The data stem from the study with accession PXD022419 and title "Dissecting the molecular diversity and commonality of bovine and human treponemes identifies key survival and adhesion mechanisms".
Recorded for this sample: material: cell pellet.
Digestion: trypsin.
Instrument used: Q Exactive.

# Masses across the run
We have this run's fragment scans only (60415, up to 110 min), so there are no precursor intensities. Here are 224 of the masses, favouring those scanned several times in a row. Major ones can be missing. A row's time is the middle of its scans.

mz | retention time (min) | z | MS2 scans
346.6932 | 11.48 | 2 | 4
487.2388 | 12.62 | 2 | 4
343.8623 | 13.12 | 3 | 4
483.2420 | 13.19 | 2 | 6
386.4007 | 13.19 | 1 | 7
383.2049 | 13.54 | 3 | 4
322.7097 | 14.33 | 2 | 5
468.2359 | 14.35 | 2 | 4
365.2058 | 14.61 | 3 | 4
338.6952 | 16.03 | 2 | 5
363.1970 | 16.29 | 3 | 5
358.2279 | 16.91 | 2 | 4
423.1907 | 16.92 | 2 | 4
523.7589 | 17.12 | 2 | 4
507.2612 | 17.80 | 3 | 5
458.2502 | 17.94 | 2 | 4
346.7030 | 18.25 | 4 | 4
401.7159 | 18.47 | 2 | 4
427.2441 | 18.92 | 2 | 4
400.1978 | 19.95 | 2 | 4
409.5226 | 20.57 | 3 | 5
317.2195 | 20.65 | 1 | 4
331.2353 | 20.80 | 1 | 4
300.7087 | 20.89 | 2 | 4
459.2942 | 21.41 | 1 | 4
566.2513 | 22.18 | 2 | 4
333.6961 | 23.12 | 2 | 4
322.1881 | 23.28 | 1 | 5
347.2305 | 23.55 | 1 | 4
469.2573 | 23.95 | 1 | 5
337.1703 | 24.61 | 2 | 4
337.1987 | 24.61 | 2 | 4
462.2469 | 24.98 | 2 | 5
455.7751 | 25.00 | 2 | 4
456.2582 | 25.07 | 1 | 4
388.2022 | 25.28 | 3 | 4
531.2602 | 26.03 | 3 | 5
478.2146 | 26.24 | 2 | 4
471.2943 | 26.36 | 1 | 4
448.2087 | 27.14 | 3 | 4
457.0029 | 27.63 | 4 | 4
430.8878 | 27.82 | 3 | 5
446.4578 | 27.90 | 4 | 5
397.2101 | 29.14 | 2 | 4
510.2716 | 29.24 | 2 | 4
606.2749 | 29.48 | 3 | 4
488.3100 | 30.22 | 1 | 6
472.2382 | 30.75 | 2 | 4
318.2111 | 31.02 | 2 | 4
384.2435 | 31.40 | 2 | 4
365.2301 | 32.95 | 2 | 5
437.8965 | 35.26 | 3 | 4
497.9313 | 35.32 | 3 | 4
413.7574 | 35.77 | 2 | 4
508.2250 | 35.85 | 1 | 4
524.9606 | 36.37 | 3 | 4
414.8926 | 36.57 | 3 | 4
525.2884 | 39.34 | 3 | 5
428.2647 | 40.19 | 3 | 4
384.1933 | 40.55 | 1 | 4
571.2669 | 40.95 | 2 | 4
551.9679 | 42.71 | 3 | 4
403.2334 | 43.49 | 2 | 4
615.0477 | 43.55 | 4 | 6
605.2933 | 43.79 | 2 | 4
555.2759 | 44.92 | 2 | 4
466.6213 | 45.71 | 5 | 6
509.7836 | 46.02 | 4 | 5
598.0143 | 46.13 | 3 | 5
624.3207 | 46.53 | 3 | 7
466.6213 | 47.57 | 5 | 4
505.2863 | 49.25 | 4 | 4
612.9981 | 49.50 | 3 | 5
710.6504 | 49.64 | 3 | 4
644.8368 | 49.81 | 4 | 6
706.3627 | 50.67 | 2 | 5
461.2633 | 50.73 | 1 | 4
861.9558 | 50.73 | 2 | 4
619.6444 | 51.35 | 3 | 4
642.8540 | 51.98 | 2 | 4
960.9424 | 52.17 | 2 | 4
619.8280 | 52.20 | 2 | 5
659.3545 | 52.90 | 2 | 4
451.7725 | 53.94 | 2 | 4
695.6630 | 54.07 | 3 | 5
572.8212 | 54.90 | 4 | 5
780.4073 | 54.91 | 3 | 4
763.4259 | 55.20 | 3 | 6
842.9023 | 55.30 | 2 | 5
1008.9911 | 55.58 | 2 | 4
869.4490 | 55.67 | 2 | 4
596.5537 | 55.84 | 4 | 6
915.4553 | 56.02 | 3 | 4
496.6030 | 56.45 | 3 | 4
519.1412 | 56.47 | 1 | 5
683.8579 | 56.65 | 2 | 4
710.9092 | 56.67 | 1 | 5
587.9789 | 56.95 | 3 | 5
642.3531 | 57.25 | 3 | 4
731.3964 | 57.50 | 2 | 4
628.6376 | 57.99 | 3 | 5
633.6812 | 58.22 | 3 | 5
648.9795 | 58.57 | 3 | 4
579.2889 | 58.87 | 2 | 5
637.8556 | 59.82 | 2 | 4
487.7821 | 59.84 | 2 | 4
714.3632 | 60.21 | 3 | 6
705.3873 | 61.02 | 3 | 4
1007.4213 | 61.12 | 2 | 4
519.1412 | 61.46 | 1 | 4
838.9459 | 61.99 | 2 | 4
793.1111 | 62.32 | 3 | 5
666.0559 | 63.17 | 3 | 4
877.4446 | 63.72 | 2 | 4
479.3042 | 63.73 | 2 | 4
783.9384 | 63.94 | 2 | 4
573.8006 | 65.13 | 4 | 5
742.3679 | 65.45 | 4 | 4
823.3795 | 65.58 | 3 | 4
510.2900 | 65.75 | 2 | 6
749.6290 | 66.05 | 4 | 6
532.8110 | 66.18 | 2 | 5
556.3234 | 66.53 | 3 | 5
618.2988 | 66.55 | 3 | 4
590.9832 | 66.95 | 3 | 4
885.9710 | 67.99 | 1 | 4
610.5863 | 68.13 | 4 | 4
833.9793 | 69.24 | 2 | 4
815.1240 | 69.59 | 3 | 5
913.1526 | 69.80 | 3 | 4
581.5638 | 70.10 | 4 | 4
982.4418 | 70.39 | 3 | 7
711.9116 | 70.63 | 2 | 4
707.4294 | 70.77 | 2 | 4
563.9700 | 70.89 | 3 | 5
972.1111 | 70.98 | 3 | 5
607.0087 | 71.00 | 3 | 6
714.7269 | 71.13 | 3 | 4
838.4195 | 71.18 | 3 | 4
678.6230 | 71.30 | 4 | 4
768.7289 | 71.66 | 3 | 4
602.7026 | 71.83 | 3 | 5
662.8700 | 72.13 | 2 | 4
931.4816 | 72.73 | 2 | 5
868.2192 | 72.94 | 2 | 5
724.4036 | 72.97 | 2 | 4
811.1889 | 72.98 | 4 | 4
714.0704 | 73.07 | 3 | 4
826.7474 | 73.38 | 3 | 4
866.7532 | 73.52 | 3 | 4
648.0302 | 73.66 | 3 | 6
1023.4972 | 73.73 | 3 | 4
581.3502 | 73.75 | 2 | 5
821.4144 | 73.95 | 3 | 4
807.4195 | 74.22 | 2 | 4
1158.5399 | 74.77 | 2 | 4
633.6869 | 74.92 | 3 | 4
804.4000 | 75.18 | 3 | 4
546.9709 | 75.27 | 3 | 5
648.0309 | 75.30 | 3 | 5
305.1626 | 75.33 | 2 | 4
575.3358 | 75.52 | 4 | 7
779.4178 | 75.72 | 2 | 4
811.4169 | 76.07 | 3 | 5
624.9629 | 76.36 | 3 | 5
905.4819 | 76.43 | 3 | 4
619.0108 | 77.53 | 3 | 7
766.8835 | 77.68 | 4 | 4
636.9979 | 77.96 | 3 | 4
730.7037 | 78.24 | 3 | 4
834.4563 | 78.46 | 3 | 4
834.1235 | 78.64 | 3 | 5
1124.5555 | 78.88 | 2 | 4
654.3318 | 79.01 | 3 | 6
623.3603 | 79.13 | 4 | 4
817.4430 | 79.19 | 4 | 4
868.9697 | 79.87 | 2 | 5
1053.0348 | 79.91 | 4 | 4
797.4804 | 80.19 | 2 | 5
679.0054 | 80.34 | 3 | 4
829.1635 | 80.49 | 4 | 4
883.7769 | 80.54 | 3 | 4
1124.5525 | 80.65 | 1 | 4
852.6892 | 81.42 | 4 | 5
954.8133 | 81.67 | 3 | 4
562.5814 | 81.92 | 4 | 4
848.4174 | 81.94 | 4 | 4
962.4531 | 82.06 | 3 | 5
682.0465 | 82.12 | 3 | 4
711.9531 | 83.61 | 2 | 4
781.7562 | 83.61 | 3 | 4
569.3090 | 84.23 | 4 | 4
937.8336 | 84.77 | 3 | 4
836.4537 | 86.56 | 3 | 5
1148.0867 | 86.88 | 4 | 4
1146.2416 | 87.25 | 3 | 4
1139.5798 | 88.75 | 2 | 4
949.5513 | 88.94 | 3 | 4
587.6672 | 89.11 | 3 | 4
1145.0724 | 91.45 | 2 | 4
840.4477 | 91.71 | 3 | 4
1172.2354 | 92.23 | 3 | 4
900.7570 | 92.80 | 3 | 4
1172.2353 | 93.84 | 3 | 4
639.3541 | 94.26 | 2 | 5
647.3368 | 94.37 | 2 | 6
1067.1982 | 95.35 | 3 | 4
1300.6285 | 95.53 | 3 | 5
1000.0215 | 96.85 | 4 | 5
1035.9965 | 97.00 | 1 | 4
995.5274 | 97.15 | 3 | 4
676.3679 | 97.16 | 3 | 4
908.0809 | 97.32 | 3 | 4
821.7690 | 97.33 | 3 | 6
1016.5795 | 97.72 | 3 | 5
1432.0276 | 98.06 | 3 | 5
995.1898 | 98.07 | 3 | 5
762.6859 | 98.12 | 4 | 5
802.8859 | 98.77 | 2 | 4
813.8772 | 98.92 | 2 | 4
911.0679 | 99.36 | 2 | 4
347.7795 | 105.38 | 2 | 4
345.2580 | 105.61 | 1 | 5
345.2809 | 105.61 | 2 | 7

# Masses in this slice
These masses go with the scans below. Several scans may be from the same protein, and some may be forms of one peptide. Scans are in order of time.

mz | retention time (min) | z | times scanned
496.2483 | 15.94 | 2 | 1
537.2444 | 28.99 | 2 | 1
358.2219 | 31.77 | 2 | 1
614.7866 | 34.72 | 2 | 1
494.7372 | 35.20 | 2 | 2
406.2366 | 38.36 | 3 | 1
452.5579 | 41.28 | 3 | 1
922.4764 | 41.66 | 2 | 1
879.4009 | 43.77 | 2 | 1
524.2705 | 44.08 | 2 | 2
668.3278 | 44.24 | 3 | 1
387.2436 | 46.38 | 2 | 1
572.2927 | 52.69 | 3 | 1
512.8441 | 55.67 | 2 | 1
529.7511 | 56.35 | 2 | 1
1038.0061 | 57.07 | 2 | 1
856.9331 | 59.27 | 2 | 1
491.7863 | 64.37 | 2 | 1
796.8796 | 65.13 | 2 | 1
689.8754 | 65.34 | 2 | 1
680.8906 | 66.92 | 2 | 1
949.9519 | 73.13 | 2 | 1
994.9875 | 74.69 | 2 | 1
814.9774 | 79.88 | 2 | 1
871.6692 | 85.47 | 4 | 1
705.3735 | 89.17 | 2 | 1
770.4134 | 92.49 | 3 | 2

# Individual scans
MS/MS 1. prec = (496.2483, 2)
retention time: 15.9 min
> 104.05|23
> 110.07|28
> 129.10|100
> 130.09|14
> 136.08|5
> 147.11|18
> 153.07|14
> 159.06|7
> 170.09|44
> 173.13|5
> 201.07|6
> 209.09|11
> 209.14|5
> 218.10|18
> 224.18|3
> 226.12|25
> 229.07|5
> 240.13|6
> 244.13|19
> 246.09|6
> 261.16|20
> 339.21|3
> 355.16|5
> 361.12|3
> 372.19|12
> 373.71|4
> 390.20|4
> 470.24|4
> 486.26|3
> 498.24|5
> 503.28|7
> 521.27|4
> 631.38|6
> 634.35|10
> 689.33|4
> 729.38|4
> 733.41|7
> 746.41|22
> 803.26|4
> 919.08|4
Peak assignments: 104.05: imm M, 129.10: y(1)-H2O, 130.09: y(1)-NH3, 147.11: y(1), 218.10: a(2), 229.07: b(2)-NH3, 244.13: y(2)-NH3, 246.09: b(2), 261.16: y(2), 361.12: b(3), 372.19: y(3)-H2O, 373.71: y(6)^2, 390.20: y(3), 486.26: y(4)-NH3, 503.28: y(4), 631.38: y(5), 729.38: y(6)-NH3, 746.41: y(6)
ID: NMDKIENK
ID confidence: 0.99
Source protein: SpoIIE family protein phosphatase (FUT82_11445, A0A0B7GXX5, Treponema phagedenis)

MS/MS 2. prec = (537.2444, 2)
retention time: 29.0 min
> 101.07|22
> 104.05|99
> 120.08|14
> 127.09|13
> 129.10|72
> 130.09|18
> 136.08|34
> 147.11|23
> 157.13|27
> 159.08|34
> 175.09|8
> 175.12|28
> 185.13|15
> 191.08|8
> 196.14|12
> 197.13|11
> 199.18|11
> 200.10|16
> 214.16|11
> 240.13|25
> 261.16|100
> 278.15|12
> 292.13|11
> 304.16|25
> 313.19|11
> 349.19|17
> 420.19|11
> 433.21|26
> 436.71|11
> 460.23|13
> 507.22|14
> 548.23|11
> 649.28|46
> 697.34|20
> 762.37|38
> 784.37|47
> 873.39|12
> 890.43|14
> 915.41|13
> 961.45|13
Peak assignments: 104.05: imm M, 129.10: y(1)-H2O, 130.09: y(1)-NH3, 136.08: imm Y, 147.11: y(1), 159.08: b(2), 278.15: y(2), 349.19: y(3), 420.19: internal-GYQA, 460.23: y(4)-NH3, 697.34: y(6), 784.37: y(7), 915.41: y(8)
ID: SAMSGYQAMK
ID confidence: 0.99
Source protein: HD domain protein (TPHV1_50014, A0A0B7GVN4, Treponema phagedenis)
Another precursor seems to contribute: LAQLTDEER (2+), giving 175.12: y(1), 185.13: b(2), 304.16: y(2), 313.19: b(3), 433.21: y(3), 548.23: y(4), 649.28: y(5), 762.37: y(6), 890.43: y(7)

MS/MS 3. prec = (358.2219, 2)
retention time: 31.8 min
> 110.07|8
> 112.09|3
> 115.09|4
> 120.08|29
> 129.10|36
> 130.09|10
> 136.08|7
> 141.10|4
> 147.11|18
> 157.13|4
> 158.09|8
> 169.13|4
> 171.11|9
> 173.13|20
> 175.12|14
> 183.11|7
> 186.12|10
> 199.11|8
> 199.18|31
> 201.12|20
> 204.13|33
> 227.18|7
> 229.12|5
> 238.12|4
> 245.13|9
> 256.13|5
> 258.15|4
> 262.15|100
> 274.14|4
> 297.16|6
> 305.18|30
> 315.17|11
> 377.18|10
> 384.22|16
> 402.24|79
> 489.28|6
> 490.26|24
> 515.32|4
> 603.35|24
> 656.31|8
Peak assignments: 129.10: y(1)-H2O, 130.09: y(1)-NH3, 147.11: y(1), 173.13: a(2), 183.11: b(2)-H2O, 186.12: y(2)-H2O, 201.12: b(2), 204.13: y(2), 238.12: internal-PTG-H2O, 256.13: internal-PTG, 305.18: y(3), 384.22: y(4)-H2O, 402.24: y(4), 515.32: y(5)
ID: LSIPTGK
ID confidence: 0.99
Source protein: SpoIIE family protein phosphatase (FUT82_11445, A0A0B7GXX5, Treponema phagedenis)

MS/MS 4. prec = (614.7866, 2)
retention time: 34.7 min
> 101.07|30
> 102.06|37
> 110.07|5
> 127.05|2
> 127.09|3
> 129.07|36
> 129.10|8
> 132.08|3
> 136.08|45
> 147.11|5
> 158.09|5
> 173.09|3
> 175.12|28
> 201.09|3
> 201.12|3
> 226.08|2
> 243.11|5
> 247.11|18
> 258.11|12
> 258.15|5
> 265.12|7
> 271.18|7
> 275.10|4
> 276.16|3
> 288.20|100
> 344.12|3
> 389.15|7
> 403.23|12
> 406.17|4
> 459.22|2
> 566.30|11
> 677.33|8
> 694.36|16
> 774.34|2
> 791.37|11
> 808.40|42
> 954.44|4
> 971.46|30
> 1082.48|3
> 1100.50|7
Peak assignments: 102.06: imm E, 129.07: b(2), 136.08: imm Y, 158.09: y(1)-NH3, 173.09: internal-AE-CO, 175.12: y(1), 201.09: internal-AE, 243.11: internal-NQ, 258.11: b(3), 271.18: y(2)-NH3, 288.20: y(2), 403.23: y(3), 406.17: internal-YNQ, 566.30: y(4), 677.33: y(5)-NH3, 694.36: y(5), 791.37: y(6)-NH3, 808.40: y(6), 954.44: y(7)-NH3, 971.46: y(7), 1100.50: y(8)
ID: GAEYNQYDIR
ID confidence: 0.99
Source protein: SpoIIE family protein phosphatase (FUT82_11445, A0A0B7GXX5, Treponema phagedenis)

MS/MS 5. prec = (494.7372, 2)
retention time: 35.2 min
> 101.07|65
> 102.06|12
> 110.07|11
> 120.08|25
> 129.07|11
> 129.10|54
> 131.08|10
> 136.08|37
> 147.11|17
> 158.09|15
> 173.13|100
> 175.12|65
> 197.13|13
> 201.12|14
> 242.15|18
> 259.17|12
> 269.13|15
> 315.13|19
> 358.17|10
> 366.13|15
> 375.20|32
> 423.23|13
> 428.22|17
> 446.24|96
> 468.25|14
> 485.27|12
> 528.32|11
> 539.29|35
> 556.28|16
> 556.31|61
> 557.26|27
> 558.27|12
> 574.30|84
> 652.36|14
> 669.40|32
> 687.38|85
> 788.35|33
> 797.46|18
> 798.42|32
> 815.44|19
Peak assignments: 102.06: imm E, 120.08: imm F, 129.10: y(1)-H2O, 136.08: imm Y, 147.11: y(1), 173.13: a(2), 201.12: b(2), 423.23: y(3), 788.35: y(6)
ID: TVYSDFEK
ID confidence: 0.90
Source protein: SpoIIE family protein phosphatase (FUT82_11445, A0A0B7GXX5, Treponema phagedenis)
Another precursor seems to contribute: KIENALQLQAAER (3+), giving 175.12: y(1), 375.20: y(3), 446.24: y(4), 485.27: b(4), 574.30: y(5), 669.40: b(6), 687.38: y(6), 815.44: y(7)

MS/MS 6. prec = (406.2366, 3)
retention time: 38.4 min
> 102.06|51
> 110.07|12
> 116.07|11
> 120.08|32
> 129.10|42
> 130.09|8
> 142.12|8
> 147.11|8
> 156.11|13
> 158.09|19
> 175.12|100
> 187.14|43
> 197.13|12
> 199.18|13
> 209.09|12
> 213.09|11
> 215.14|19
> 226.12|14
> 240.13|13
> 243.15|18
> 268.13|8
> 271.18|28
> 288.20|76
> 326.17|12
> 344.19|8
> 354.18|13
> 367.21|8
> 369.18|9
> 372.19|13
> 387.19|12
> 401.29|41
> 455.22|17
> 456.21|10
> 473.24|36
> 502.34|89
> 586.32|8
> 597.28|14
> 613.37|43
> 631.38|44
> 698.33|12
Peak assignments: 102.06: imm E, 158.09: y(1)-NH3, 175.12: y(1), 187.14: internal-TL-CO, 197.13: internal-TL-H2O, 215.14: internal-TL, 226.12: b(2)-NH3, 243.15: b(2), 271.18: y(2)-NH3, 288.20: y(2), 354.18: b(3)-H2O, 372.19: b(3), 401.29: y(3), 455.22: b(4)-H2O, 456.21: b(4)-NH3, 473.24: b(4), 502.34: y(4), 586.32: b(5), 613.37: y(5)-H2O, 631.38: y(5)
ID: NKETLETLIR
ID confidence: 0.99
Source protein: Uncharacterized protein (FUT82_12870, A0A0B7GZW9, Treponema phagedenis)

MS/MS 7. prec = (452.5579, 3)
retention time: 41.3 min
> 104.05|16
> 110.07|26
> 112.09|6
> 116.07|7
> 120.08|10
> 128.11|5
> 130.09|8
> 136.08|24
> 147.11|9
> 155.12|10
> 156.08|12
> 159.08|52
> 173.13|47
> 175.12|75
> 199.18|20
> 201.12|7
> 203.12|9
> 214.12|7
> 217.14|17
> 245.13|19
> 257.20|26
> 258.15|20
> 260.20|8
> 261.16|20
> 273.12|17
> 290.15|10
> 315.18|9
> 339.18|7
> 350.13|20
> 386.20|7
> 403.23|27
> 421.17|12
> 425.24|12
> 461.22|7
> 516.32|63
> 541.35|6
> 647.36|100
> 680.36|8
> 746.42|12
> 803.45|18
Peak assignments: no ion series assigned
ID: unidentified
Seems to contain ions of: TGVMLIDR (2+), giving 159.08: b(2), 175.12: y(1), 258.15: b(3), 290.15: y(2), 403.23: y(3), 516.32: y(4), 647.36: y(5), 746.42: y(6), 803.45: y(7)

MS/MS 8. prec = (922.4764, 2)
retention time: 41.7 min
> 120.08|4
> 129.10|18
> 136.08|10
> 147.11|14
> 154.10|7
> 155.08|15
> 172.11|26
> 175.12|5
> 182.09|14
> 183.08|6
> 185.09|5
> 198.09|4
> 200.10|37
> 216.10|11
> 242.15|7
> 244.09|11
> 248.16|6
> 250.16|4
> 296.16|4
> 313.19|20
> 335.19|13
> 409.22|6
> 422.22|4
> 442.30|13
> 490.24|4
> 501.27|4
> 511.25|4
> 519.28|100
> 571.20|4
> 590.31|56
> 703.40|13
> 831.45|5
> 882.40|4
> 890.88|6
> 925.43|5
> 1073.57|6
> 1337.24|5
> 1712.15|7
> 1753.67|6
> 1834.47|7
Peak assignments: 129.10: y(1)-H2O, 147.11: y(1), 172.11: a(2), 182.09: b(2)-H2O, 183.08: b(2)-NH3, 185.09: internal-PS, 198.09: internal-NT-H2O, 200.10: b(2), 216.10: internal-NT, 242.15: internal-LQ, 244.09: internal-NE, 248.16: y(2), 296.16: b(3)-NH3, 313.19: b(3), 335.19: y(3), 409.22: b(4)-H2O, 422.22: y(4), 501.27: y(5)-H2O, 511.25: b(5)-NH3, 519.28: y(5), 590.31: y(6), 703.40: y(7), 831.45: y(8), 882.40: b(8)-H2O, 1073.57: y(10)
ID: QAINTNEELQIAPSSTK
ID confidence: 0.99
Source protein: Uncharacterized protein (FUT82_12870, A0A0B7GZW9, Treponema phagedenis)

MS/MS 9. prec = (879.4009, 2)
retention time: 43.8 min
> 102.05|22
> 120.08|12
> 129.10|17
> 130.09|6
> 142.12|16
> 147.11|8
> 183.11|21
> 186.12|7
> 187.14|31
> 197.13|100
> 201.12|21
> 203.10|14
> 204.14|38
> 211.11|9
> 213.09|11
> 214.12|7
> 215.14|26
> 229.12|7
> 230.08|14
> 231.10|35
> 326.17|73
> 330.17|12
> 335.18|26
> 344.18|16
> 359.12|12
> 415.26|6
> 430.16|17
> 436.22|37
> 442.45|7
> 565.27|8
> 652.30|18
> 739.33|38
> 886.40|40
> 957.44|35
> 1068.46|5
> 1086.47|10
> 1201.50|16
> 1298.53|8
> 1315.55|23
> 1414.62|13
Peak assignments: 102.05: imm E, 120.08: imm F, 129.10: y(1)-H2O, 130.09: y(1)-NH3, 147.11: y(1), 186.12: y(2)-H2O, 187.14: a(2), 197.13: b(2)-H2O, 201.12: internal-EV-CO, 203.10: internal-TE-CO, 204.14: y(2), 211.11: internal-EV-H2O, 213.09: internal-TE-H2O, 214.12: internal-VN, 215.14: b(2), 229.12: internal-EV, 230.08: internal-ND, 231.10: internal-TE, 326.17: b(3)-H2O, 330.17: internal-TEV, 335.18: y(3), 344.18: b(3), 359.12: internal-NDE, 430.16: internal-NDEA, 436.22: y(4), 565.27: y(5), 652.30: y(6), 739.33: y(7), 886.40: y(8), 957.44: y(9), 1068.46: y(10)-H2O, 1201.50: y(11), 1298.53: y(12)-NH3, 1315.55: y(12), 1414.62: y(13)
ID: ITEVNDEAFSSETMGK
ID confidence: 0.99
Source protein: PTS beta-glucoside transporter subunit EIIBCA (FUT82_07755, A0AAE6ITI3, Treponema phagedenis)

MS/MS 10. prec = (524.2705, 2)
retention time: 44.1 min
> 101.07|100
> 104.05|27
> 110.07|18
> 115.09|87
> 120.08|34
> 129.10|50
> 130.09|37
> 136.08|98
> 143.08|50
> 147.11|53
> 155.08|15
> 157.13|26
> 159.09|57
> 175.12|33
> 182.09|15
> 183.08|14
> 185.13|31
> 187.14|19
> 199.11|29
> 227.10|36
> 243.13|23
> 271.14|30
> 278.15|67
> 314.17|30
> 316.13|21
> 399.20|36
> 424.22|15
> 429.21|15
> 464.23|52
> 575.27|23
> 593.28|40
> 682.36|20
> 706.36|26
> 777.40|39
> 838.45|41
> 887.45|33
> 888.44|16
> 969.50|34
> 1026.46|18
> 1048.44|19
Peak assignments: 104.05: imm M, 115.09: a(2), 129.10: y(1)-H2O, 130.09: y(1)-NH3, 143.08: b(2), 147.11: y(1), 157.13: internal-AI-CO, 159.09: imm W, 185.13: internal-AI, 243.13: internal-IE, 271.14: b(3), 278.15: y(2), 314.17: internal-AIE, 316.13: internal-EW, 429.21: internal-IEW, 464.23: y(3), 575.27: y(4)-H2O, 593.28: y(4), 706.36: y(5), 777.40: y(6), 887.45: y(7)-H2O, 888.44: y(7)-NH3
ID: AAQAIEWMK
ID confidence: 0.99
Source protein: Uncharacterized protein (FUT82_12870, A0A0B7GZW9, Treponema phagedenis)

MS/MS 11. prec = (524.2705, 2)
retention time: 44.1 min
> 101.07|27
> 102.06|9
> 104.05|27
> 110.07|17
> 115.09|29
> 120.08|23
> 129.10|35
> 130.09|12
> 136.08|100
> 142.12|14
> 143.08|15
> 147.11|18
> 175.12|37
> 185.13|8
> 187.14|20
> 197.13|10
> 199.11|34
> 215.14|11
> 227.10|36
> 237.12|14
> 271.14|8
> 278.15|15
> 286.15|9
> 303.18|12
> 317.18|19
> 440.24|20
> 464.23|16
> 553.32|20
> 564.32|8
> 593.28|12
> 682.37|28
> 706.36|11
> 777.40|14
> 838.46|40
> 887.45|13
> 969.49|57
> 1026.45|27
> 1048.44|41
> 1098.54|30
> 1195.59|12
Same precursor as scan 10 and at about the same time. The peaks in common include that scan's b(2), b(3), y(1), y(2), y(3), y(4), y(5) and y(6).
Peak assignments: 102.06: imm E, 104.05: imm M, 115.09: a(2), 129.10: y(1)-H2O, 130.09: y(1)-NH3, 143.08: b(2), 147.11: y(1), 271.14: b(3), 278.15: y(2), 464.23: y(3), 593.28: y(4), 706.36: y(5), 777.40: y(6), 887.45: y(7)-H2O
ID: AAQAIEWMK
ID confidence: 0.99
Source protein: Uncharacterized protein (FUT82_12870, A0A0B7GZW9, Treponema phagedenis)
Another precursor seems to contribute: LTYPEMGVELHQR (3+), giving 175.12: y(1), 215.14: b(2), 303.18: y(2), 440.24: y(3), 553.32: y(4), 682.37: y(5), 838.46: y(7), 969.49: y(8), 1098.54: y(9), 1195.59: y(10)

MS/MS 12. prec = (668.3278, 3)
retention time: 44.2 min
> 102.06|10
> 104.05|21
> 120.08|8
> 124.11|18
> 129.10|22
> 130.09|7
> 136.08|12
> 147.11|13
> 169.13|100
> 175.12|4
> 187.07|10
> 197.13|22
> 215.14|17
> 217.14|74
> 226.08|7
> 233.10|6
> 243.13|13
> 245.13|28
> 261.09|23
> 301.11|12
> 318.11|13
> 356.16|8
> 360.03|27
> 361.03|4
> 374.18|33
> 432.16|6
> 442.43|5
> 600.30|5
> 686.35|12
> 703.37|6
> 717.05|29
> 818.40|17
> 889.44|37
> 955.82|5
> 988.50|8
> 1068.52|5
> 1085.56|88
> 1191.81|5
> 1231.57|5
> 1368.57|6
Peak assignments: 102.06: imm E, 104.05: imm M, 129.10: y(1)-H2O, 130.09: y(1)-NH3, 147.11: y(1), 169.13: internal-PV-CO, 187.07: internal-GE, 197.13: internal-PV, 215.14: internal-EL-CO, 217.14: a(2), 233.10: internal-ME-CO, 243.13: internal-EL, 245.13: b(2), 261.09: internal-ME, 301.11: internal-GEN, 318.11: internal-MGE, 356.16: b(3)-H2O, 374.18: b(3), 432.16: internal-MGEN, 600.30: y(11)^2, 686.35: y(6)-NH3, 703.37: y(6), 818.40: y(7), 889.44: y(8), 988.50: y(9), 1068.52: y(10)-NH3, 1085.56: y(10)
ID: IMELMGENPVADQNEGKK
ID confidence: 0.99
Source protein: PTS beta-glucoside transporter subunit EIIBCA (FUT82_07755, A0AAE6ITI3, Treponema phagedenis)

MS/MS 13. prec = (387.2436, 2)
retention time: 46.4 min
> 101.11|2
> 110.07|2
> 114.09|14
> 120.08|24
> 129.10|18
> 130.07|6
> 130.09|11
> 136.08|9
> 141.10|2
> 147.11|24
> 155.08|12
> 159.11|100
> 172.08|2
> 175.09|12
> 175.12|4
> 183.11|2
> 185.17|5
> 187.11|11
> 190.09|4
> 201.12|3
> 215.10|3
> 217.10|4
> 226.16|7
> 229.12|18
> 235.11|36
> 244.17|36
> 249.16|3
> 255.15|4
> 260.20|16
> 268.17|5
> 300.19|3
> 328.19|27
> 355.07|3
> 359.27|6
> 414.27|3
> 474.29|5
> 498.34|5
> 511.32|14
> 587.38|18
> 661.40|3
Peak assignments: 101.11: imm K, 129.10: y(1)-H2O, 130.09: y(1)-NH3, 147.11: y(1), 159.11: a(2), 187.11: b(2), 201.12: internal-LD-CO, 215.10: internal-DV, 229.12: internal-LD, 260.20: y(2), 300.19: b(3), 328.19: internal-VLD, 359.27: y(3), 474.29: y(4), 587.38: y(5)
ID: SVLDVIK
ID confidence: 0.50
Other possibilities: SVIDVIK (prob. 0.50)
The sequence fits with Ile and with Leu.
Source protein: Iron chelate uptake ABC transporter, FeCT family, permease protein (TPHV1_330008, A0A0B7GZL0, Treponema phagedenis)

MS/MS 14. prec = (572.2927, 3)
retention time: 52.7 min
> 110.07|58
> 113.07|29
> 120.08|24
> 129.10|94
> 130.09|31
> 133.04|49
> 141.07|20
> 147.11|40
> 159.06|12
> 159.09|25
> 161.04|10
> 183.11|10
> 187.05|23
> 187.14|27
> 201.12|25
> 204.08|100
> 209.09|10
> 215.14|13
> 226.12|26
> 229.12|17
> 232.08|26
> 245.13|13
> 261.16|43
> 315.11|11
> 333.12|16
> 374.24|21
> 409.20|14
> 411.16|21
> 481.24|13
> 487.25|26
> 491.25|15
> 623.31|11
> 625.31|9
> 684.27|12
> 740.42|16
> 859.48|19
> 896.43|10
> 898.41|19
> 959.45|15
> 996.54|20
Peak assignments: 110.07: imm H, 129.10: y(1)-H2O, 130.09: y(1)-NH3, 133.04: a(1), 147.11: y(1), 159.09: imm W, 183.11: internal-LS-H2O, 187.14: internal-TL-CO, 201.12: internal-LS, 204.08: a(2), 215.14: internal-TL, 232.08: b(2), 261.16: y(2), 315.11: b(3)-H2O, 333.12: b(3), 374.24: y(3), 411.16: internal-HSAD, 859.48: y(8), 996.54: y(9)
ID: C(+57.02)ATLSWHSADVLLNK
ID confidence: 0.99
Source protein: SUF system FeS assembly protein, NifU family (FUT82_16930, A0A0B7GW79, Treponema phagedenis)

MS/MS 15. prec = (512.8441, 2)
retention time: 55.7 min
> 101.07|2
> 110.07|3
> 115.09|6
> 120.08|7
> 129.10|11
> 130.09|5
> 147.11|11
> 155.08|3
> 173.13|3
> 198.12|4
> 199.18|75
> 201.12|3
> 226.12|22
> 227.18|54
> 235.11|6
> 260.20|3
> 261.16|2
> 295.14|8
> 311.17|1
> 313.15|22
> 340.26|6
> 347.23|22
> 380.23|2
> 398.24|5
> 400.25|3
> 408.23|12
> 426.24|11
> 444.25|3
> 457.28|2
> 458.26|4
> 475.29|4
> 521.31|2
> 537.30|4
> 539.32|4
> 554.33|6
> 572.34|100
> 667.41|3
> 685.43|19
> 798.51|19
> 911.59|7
Peak assignments: 101.07: imm Q, 129.10: y(1)-H2O, 130.09: y(1)-NH3, 147.11: y(1), 173.13: internal-SL-CO, 198.12: internal-PQ-CO, 199.18: a(2), 201.12: internal-SL, 226.12: internal-PQ, 227.18: b(2), 260.20: y(2), 295.14: internal-PQS-H2O, 313.15: internal-PQS, 340.26: b(3), 347.23: y(3), 426.24: internal-LPQS, 457.28: y(4)-H2O, 458.26: y(4)-NH3, 475.29: y(4), 554.33: y(5)-H2O, 572.34: y(5), 667.41: y(6)-H2O, 685.43: y(6), 798.51: y(7), 911.59: y(8)
ID: ILLLPQSLK
ID confidence: 0.99
Source protein: HD domain protein (TPHV1_50014, A0A0B7GVN4, Treponema phagedenis)

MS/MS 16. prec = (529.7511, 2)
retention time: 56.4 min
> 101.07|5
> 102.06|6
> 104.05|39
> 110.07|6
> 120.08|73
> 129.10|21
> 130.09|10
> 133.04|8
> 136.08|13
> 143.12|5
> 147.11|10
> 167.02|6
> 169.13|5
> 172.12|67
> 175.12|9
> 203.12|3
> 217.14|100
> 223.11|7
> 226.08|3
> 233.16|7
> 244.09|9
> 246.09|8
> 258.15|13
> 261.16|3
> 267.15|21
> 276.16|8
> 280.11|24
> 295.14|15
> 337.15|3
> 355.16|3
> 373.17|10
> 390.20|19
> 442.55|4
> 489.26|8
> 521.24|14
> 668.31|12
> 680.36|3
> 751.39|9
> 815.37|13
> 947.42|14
Peak assignments: 104.05: imm M, 120.08: imm F, 133.04: a(1), 175.12: y(1), 267.15: y(4)^2, 280.11: a(2), 521.24: precursor-NH3^2, 680.36: y(5), 751.39: y(6)
ID: C(+57.02)FAFLMNR
ID confidence: 0.95
Source protein: SpoIIE family protein phosphatase (FUT82_11445, A0A0B7GXX5, Treponema phagedenis)

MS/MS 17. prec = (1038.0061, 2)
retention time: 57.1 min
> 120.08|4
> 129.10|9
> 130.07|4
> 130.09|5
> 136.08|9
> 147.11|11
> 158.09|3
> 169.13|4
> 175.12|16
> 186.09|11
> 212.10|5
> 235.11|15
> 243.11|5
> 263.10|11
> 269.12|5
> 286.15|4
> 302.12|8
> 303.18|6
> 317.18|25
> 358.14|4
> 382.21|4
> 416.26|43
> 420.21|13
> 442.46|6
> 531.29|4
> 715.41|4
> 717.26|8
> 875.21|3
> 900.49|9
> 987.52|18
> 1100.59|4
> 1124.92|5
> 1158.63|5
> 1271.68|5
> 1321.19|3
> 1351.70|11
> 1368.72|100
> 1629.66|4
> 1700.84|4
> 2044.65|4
Peak assignments: 136.08: imm Y, 158.09: y(1)-NH3, 175.12: y(1), 186.09: internal-GQ, 212.10: internal-PN, 243.11: internal-GQG, 269.12: internal-PNG, 286.15: y(3)-NH3, 302.12: b(2), 303.18: y(3), 358.14: internal-DGQG, 382.21: internal-PNGL, 416.26: y(4), 531.29: y(5), 715.41: y(7), 900.49: y(9), 987.52: y(10), 1271.68: y(13), 1351.70: y(14)-NH3, 1368.72: y(14)
ID: WDGQGYPNGLSGQAIDLGAR
ID confidence: 0.99
Source protein: HD domain protein (TPHV1_50014, A0A0B7GVN4, Treponema phagedenis)

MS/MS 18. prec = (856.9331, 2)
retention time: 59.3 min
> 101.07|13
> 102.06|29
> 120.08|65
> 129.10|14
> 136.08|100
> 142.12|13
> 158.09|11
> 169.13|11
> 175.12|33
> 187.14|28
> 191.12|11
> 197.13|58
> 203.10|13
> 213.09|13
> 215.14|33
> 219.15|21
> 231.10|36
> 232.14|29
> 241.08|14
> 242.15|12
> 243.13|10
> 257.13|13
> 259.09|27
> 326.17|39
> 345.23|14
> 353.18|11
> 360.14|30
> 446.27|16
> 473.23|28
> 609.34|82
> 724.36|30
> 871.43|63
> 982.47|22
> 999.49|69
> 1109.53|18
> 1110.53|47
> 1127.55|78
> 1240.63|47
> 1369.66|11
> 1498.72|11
Peak assignments: 101.07: imm Q, 102.06: imm E, 120.08: imm F, 136.08: imm Y, 158.09: y(1)-NH3, 175.12: y(1), 187.14: a(2), 197.13: b(2)-H2O, 203.10: internal-TE-CO, 213.09: internal-TE-H2O, 215.14: b(2), 231.10: internal-TE, 232.14: y(2), 241.08: internal-EE-H2O, 242.15: internal-LQ, 243.13: internal-EL, 257.13: internal-QQ, 259.09: internal-EE, 326.17: b(3)-H2O, 345.23: y(3), 360.14: internal-TEE, 446.27: y(4), 473.23: b(4), 609.34: y(5), 724.36: y(6), 871.43: y(7), 982.47: y(8)-NH3, 999.49: y(8), 1109.53: y(9)-H2O, 1110.53: y(9)-NH3, 1127.55: y(9), 1240.63: y(10), 1498.72: y(12)
ID: LTEELQQFDYTLGR
ID confidence: 0.99
Source protein: SpoIIE family protein phosphatase (FUT82_11445, A0A0B7GXX5, Treponema phagedenis)

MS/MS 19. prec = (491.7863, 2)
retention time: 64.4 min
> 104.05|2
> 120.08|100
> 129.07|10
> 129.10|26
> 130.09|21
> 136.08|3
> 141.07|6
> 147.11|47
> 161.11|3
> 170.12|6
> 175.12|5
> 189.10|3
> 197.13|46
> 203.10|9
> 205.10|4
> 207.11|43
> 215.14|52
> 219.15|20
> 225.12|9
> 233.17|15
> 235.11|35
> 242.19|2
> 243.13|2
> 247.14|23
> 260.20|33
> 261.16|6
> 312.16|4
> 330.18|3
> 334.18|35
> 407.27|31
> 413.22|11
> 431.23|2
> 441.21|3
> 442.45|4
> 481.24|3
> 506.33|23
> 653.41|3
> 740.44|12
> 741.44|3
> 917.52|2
Peak assignments: 120.08: imm F, 129.10: y(1)-H2O, 130.09: y(1)-NH3, 147.11: y(1), 207.11: internal-SF-CO, 215.14: a(2), 219.15: internal-FV-CO, 225.12: b(2)-H2O, 233.17: internal-FL-CO, 235.11: internal-SF, 242.19: y(2)-H2O, 243.13: b(2), 247.14: internal-FV, 260.20: y(2), 261.16: internal-FL, 312.16: b(3)-H2O, 334.18: internal-SFV, 407.27: y(3), 481.24: internal-SFVF, 506.33: y(4), 653.41: y(5), 740.44: y(6)
ID: ELSFVFLK
ID confidence: 0.98
Source protein: Uncharacterized protein (FUT82_12870, A0A0B7GZW9, Treponema phagedenis)

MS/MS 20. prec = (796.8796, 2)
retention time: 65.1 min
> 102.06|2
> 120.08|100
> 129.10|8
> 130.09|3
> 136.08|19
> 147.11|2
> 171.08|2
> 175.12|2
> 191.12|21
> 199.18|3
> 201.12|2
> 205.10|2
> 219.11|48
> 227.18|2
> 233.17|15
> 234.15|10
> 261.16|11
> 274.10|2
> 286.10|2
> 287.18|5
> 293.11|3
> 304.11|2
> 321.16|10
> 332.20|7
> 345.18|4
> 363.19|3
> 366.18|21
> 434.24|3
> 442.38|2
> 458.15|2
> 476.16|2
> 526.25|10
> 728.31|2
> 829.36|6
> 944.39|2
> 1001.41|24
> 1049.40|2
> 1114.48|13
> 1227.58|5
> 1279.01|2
Peak assignments: 102.06: imm E, 120.08: imm F, 129.10: y(1)-H2O, 130.09: y(1)-NH3, 136.08: imm Y, 147.11: y(1), 191.12: a(2), 199.18: internal-LL-CO, 219.11: b(2), 227.18: internal-LL, 233.17: internal-FL-CO, 234.15: y(2), 261.16: internal-FL, 274.10: internal-GDT, 286.10: internal-DTS-H2O, 293.11: internal-YE, 304.11: internal-DTS, 332.20: internal-AFL, 345.18: y(3)-H2O, 363.19: y(3), 366.18: b(3), 526.25: y(4), 728.31: y(6), 829.36: y(7), 944.39: y(8), 1001.41: y(9), 1227.58: y(11)
ID: FAFLLGDTSDYESK
ID confidence: 0.99
Source protein: SpoIIE family protein phosphatase (FUT82_11445, A0A0B7GXX5, Treponema phagedenis)

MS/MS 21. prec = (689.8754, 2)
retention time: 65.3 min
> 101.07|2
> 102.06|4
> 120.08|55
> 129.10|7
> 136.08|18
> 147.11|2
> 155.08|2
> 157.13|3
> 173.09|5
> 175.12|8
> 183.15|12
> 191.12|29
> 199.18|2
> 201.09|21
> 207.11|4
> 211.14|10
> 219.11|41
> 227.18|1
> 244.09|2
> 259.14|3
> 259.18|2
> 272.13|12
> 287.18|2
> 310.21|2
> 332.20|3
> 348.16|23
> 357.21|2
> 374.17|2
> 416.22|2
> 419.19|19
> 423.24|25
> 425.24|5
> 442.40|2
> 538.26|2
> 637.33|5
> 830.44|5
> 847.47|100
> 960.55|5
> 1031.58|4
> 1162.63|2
Peak assignments: 102.06: imm E, 120.08: imm F, 173.09: internal-AE-CO, 175.12: y(1), 183.15: internal-IP-CO, 191.12: a(2), 201.09: internal-AE, 211.14: internal-IP, 219.11: b(2), 259.14: y(2)-NH3, 272.13: internal-AEA, 310.21: internal-PIV, 348.16: b(3), 419.19: b(4), 423.24: y(3), 425.24: internal-PIVD, 538.26: y(4), 637.33: y(5), 830.44: y(7)-NH3, 847.47: y(7), 960.55: y(8), 1031.58: y(9)
ID: FAEAIPIVDFTR
ID confidence: 0.99
Source protein: Uncharacterized protein (FUT82_12870, A0A0B7GZW9, Treponema phagedenis)

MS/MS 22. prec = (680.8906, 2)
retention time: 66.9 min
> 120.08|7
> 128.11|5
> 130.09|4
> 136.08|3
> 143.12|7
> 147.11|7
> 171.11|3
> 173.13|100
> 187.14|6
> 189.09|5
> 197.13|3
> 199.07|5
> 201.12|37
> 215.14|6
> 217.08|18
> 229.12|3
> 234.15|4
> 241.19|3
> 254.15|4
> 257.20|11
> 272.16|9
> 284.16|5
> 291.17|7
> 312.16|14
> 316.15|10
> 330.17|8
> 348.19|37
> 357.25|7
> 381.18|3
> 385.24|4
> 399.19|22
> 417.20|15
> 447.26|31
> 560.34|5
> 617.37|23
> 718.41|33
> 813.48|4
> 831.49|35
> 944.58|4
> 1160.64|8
Peak assignments: 130.09: y(1)-NH3, 143.12: internal-GI-CO, 147.11: y(1), 171.11: internal-GI, 173.13: a(2), 187.14: internal-TI-CO, 189.09: internal-DT-CO, 197.13: internal-TI-H2O, 199.07: internal-DT-H2O, 201.12: b(2), 215.14: internal-TI, 217.08: internal-DT, 229.12: internal-ID, 234.15: y(2), 254.15: internal-LTG-H2O, 272.16: internal-LTG, 291.17: y(3), 312.16: internal-IDT-H2O, 316.15: b(3), 330.17: internal-IDT, 348.19: y(4), 385.24: internal-ILTG, 399.19: b(4)-H2O, 417.20: b(4), 447.26: y(5), 560.34: y(6), 617.37: y(7), 718.41: y(8), 813.48: y(9)-H2O, 831.49: y(9), 944.58: y(10)
ID: SIDTILTGIVGGSK
ID confidence: 0.99
Source protein: Uncharacterized protein (FUT82_12870, A0A0B7GZW9, Treponema phagedenis)

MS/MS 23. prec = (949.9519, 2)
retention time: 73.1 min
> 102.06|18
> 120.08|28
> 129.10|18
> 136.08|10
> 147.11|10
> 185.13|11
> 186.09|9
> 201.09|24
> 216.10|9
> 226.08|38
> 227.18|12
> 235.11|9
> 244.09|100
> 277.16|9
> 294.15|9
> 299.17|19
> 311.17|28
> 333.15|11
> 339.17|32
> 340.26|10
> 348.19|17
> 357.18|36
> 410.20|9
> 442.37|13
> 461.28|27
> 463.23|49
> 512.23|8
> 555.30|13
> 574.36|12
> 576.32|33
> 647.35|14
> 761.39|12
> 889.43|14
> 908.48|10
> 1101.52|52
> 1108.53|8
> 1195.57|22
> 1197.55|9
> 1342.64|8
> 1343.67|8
Peak assignments: 102.06: a(1), 120.08: imm F, 129.10: y(1)-H2O, 147.11: y(1), 185.13: internal-LA, 186.09: internal-NA, 201.09: internal-AE, 216.10: a(2), 226.08: b(2)-H2O, 235.11: internal-FS, 244.09: b(2), 299.17: internal-NLA, 333.15: internal-AFN, 339.17: b(3)-H2O, 357.18: b(3), 410.20: b(4)-H2O, 463.23: y(4), 576.32: y(5), 647.35: y(6), 761.39: y(7), 908.48: y(8), 1108.53: y(10), 1195.57: y(11), 1342.64: y(12)
ID: ENLAEFSEAFNALGQMK
ID confidence: 0.99
Source protein: Uncharacterized protein (FUT82_12870, A0A0B7GZW9, Treponema phagedenis)

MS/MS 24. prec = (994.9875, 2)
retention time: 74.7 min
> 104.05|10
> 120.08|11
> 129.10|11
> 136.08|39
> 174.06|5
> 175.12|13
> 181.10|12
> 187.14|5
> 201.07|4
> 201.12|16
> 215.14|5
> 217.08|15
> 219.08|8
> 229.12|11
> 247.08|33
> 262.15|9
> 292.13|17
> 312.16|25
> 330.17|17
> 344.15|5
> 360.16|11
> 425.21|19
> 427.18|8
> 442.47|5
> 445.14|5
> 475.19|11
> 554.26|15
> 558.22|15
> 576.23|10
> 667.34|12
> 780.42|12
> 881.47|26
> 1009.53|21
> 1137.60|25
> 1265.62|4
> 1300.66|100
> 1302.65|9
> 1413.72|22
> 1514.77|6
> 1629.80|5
Peak assignments: 104.05: imm M, 136.08: imm Y, 175.12: y(1), 187.14: internal-TI-CO, 201.12: internal-DI-CO, 215.14: internal-TI, 217.08: internal-DT, 219.08: a(2), 229.12: internal-DI, 247.08: b(2), 262.15: y(2), 292.13: internal-YQ, 312.16: internal-IDT-H2O, 330.17: internal-IDT, 344.15: internal-DID, 360.16: b(3), 425.21: y(3), 475.19: b(4), 554.26: y(4), 558.22: b(5)-H2O, 576.23: b(5), 667.34: y(5), 780.42: y(6), 881.47: y(7), 1009.53: y(8), 1137.60: y(9), 1300.66: y(10), 1413.72: y(11), 1514.77: y(12), 1629.80: y(13)
ID: MDIDTIYQQTILEYSR
ID confidence: 0.99
Source protein: SUF system FeS assembly protein, NifU family (FUT82_16930, A0A0B7GW79, Treponema phagedenis)

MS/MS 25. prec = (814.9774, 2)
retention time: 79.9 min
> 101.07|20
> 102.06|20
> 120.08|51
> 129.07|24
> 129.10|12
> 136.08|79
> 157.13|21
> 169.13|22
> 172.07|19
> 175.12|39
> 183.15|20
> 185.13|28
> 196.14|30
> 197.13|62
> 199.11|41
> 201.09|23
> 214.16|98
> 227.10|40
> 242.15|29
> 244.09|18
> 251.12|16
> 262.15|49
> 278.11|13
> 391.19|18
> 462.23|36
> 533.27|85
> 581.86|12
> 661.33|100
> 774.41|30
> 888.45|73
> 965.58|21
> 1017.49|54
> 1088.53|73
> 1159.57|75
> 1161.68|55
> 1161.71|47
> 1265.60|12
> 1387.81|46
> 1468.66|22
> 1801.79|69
Peak assignments: 101.07: a(1), 102.06: imm E, 120.08: imm F, 129.10: y(1)-H2O, 214.16: a(2), 242.15: b(2), 965.58: y(8), 1161.71: y(10), 1387.81: y(12)
ID: QIPEPVLQGLFFLK
ID confidence: 0.60
Source protein: Uncharacterized protein (FUT82_12870, A0A0B7GZW9, Treponema phagedenis), if the peptide is right
Another precursor seems to contribute: ADLGAYQNRFEMAYNGIAIAAENLQAAESR (4+), giving 175.12: y(1), 262.15: y(2), 391.19: y(3), 462.23: y(4), 533.27: y(5), 661.33: y(6), 774.41: y(7), 888.45: y(8), 1017.49: y(9), 1088.53: y(10), 1159.57: y(11), 1265.60: b(11), 1801.79: b(16)

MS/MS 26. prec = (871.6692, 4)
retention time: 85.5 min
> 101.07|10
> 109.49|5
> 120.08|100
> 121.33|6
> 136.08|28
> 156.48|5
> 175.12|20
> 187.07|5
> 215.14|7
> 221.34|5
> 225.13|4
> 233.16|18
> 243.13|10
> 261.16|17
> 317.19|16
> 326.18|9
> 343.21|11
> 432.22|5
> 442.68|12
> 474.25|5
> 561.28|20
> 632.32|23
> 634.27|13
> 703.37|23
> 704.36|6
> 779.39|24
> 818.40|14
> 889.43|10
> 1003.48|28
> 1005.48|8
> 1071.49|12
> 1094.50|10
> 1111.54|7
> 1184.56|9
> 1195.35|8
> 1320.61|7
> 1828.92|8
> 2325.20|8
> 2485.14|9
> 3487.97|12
Peak assignments: 101.07: imm Q, 120.08: imm F, 136.08: imm Y, 175.12: y(1), 187.07: internal-GE, 215.14: internal-LE-CO, 243.13: internal-LE, 326.18: y(3)-NH3, 343.21: y(3), 474.25: y(4), 561.28: y(5), 632.32: y(6), 634.27: b(5), 704.36: y(12)-H2O^2, 779.39: y(7), 1071.49: y(9)
ID: MMNKEPVGEEEKDLLEDAQILEYFASMPAR
ID confidence: 0.90
Source protein: SUF system FeS assembly protein, NifU family (FUT82_16930, A0A0B7GW79, Treponema phagedenis)

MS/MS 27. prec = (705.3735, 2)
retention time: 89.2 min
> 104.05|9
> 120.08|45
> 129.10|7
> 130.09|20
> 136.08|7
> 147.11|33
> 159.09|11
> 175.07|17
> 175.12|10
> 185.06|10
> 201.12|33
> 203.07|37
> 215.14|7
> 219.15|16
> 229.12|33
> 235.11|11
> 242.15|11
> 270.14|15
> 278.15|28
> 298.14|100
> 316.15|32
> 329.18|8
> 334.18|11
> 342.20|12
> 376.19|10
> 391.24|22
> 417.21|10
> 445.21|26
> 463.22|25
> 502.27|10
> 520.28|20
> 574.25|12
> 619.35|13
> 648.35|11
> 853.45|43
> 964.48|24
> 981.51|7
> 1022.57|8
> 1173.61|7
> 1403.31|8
Peak assignments: 104.05: imm M, 120.08: imm F, 129.10: y(1)-H2O, 130.09: y(1)-NH3, 147.11: y(1), 175.07: a(2), 185.06: b(2)-H2O, 201.12: internal-SI, 203.07: b(2), 229.12: internal-VE, 235.11: internal-SF, 242.15: internal-LQ, 278.15: y(2), 298.14: b(3)-H2O, 316.15: b(3), 329.18: internal-LQS, 334.18: internal-SFV, 342.20: internal-VEL, 376.19: internal-FVE, 391.24: y(3), 502.27: y(4)-H2O, 520.28: y(4), 619.35: y(5), 853.45: y(7), 964.48: y(8)-NH3, 981.51: y(8)
ID: DSILQSFVELMK
ID confidence: 0.99
Source protein: SpoIIE family protein phosphatase (FUT82_11445, A0A0B7GXX5, Treponema phagedenis)

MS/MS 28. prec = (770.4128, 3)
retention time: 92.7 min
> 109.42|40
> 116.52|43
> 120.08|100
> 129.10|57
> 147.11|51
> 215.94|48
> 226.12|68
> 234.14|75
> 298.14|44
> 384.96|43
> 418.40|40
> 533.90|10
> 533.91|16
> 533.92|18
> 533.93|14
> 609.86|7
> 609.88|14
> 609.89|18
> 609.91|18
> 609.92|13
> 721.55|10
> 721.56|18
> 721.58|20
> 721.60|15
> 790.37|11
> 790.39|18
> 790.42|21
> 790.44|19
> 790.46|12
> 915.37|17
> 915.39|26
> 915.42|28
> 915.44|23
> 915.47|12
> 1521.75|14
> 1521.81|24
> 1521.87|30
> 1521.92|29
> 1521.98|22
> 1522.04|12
Peak assignments: no ion series assigned
ID: unidentified

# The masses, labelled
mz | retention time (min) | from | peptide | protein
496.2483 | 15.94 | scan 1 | NMDKIENK | SpoIIE family protein phosphatase (A0A0B7GXX5)
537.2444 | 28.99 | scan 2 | SAMSGYQAMK | HD domain protein (A0A0B7GVN4)
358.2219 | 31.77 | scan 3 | LSIPTGK | SpoIIE family protein phosphatase (A0A0B7GXX5)
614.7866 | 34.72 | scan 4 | GAEYNQYDIR | SpoIIE family protein phosphatase (A0A0B7GXX5)
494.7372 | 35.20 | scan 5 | TVYSDFEK | SpoIIE family protein phosphatase (A0A0B7GXX5)
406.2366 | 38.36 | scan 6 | NKETLETLIR | Uncharacterized protein (A0A0B7GZW9)
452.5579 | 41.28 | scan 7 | unknown | -
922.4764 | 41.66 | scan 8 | QAINTNEELQIAPSSTK | Uncharacterized protein (A0A0B7GZW9)
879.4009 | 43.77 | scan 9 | ITEVNDEAFSSETMGK | PTS beta-glucoside transporter subunit EIIBCA (A0AAE6ITI3)
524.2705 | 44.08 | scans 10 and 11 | AAQAIEWMK | Uncharacterized protein (A0A0B7GZW9)
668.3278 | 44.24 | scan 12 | IMELMGENPVADQNEGKK | PTS beta-glucoside transporter subunit EIIBCA (A0AAE6ITI3)
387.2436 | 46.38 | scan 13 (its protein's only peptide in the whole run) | SVLDVIK (I or L uncertain) | Iron chelate uptake ABC transporter, FeCT family, permease protein (A0A0B7GZL0) (rests on one peptide)
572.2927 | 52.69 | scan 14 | C(+57.02)ATLSWHSADVLLNK | SUF system FeS assembly protein, NifU family (A0A0B7GW79)
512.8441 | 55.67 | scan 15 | ILLLPQSLK | HD domain protein (A0A0B7GVN4)
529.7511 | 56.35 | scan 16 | C(+57.02)FAFLMNR | SpoIIE family protein phosphatase (A0A0B7GXX5)
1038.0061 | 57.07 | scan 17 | WDGQGYPNGLSGQAIDLGAR | HD domain protein (A0A0B7GVN4)
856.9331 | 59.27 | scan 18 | LTEELQQFDYTLGR | SpoIIE family protein phosphatase (A0A0B7GXX5)
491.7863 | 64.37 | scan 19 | ELSFVFLK | Uncharacterized protein (A0A0B7GZW9)
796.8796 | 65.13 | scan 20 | FAFLLGDTSDYESK | SpoIIE family protein phosphatase (A0A0B7GXX5)
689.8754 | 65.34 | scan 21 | FAEAIPIVDFTR | Uncharacterized protein (A0A0B7GZW9)
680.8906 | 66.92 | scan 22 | SIDTILTGIVGGSK | Uncharacterized protein (A0A0B7GZW9)
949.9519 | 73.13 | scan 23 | ENLAEFSEAFNALGQMK | Uncharacterized protein (A0A0B7GZW9)
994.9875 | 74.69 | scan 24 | MDIDTIYQQTILEYSR | SUF system FeS assembly protein, NifU family (A0A0B7GW79)
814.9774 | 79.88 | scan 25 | QIPEPVLQGLFFLK (uncertain) | Uncharacterized protein (A0A0B7GZW9), if the peptide is right
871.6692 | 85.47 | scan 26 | MMNKEPVGEEEKDLLEDAQILEYFASMPAR | SUF system FeS assembly protein, NifU family (A0A0B7GW79)
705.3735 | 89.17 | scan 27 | DSILQSFVELMK | SpoIIE family protein phosphatase (A0A0B7GXX5)
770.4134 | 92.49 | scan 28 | unknown | -

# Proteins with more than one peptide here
- Scans 1, 3, 4, 5, 16, 18, 20 and 27: 8 peptides of SpoIIE family protein phosphatase (FUT82_11445, A0A0B7GXX5, Treponema phagedenis). These scans cover residues 288-327, 348-355, 357-363, 365-372, 428-437 and 482-489 of its 710 residues.
- Scans 2, 15 and 17: 3 peptides of HD domain protein (TPHV1_50014, A0A0B7GVN4, Treponema phagedenis). These scans cover residues 117-125, 283-302 and 321-330 of its 426 residues.
- Scans 6, 8, 10, 11, 19, 21, 22 and 23: 7 peptides of Uncharacterized protein (FUT82_12870, A0A0B7GZW9, Treponema phagedenis). These scans cover residues 29-45, 204-212, 303-314, 394-401, 429-445, 478-487 and 506-519 of its 569 residues. Scan 25 may belong here too.
- Scans 9 and 12: 2 peptides of PTS beta-glucoside transporter subunit EIIBCA (FUT82_07755, A0AAE6ITI3, Treponema phagedenis). These scans cover residues 77-94 and 498-513 of its 628 residues.
- Scans 14, 24 and 26: 3 peptides of SUF system FeS assembly protein, NifU family (FUT82_16930, A0A0B7GW79, Treponema phagedenis). These scans cover residues 1-16, 95-124 and 127-141 of its 143 residues.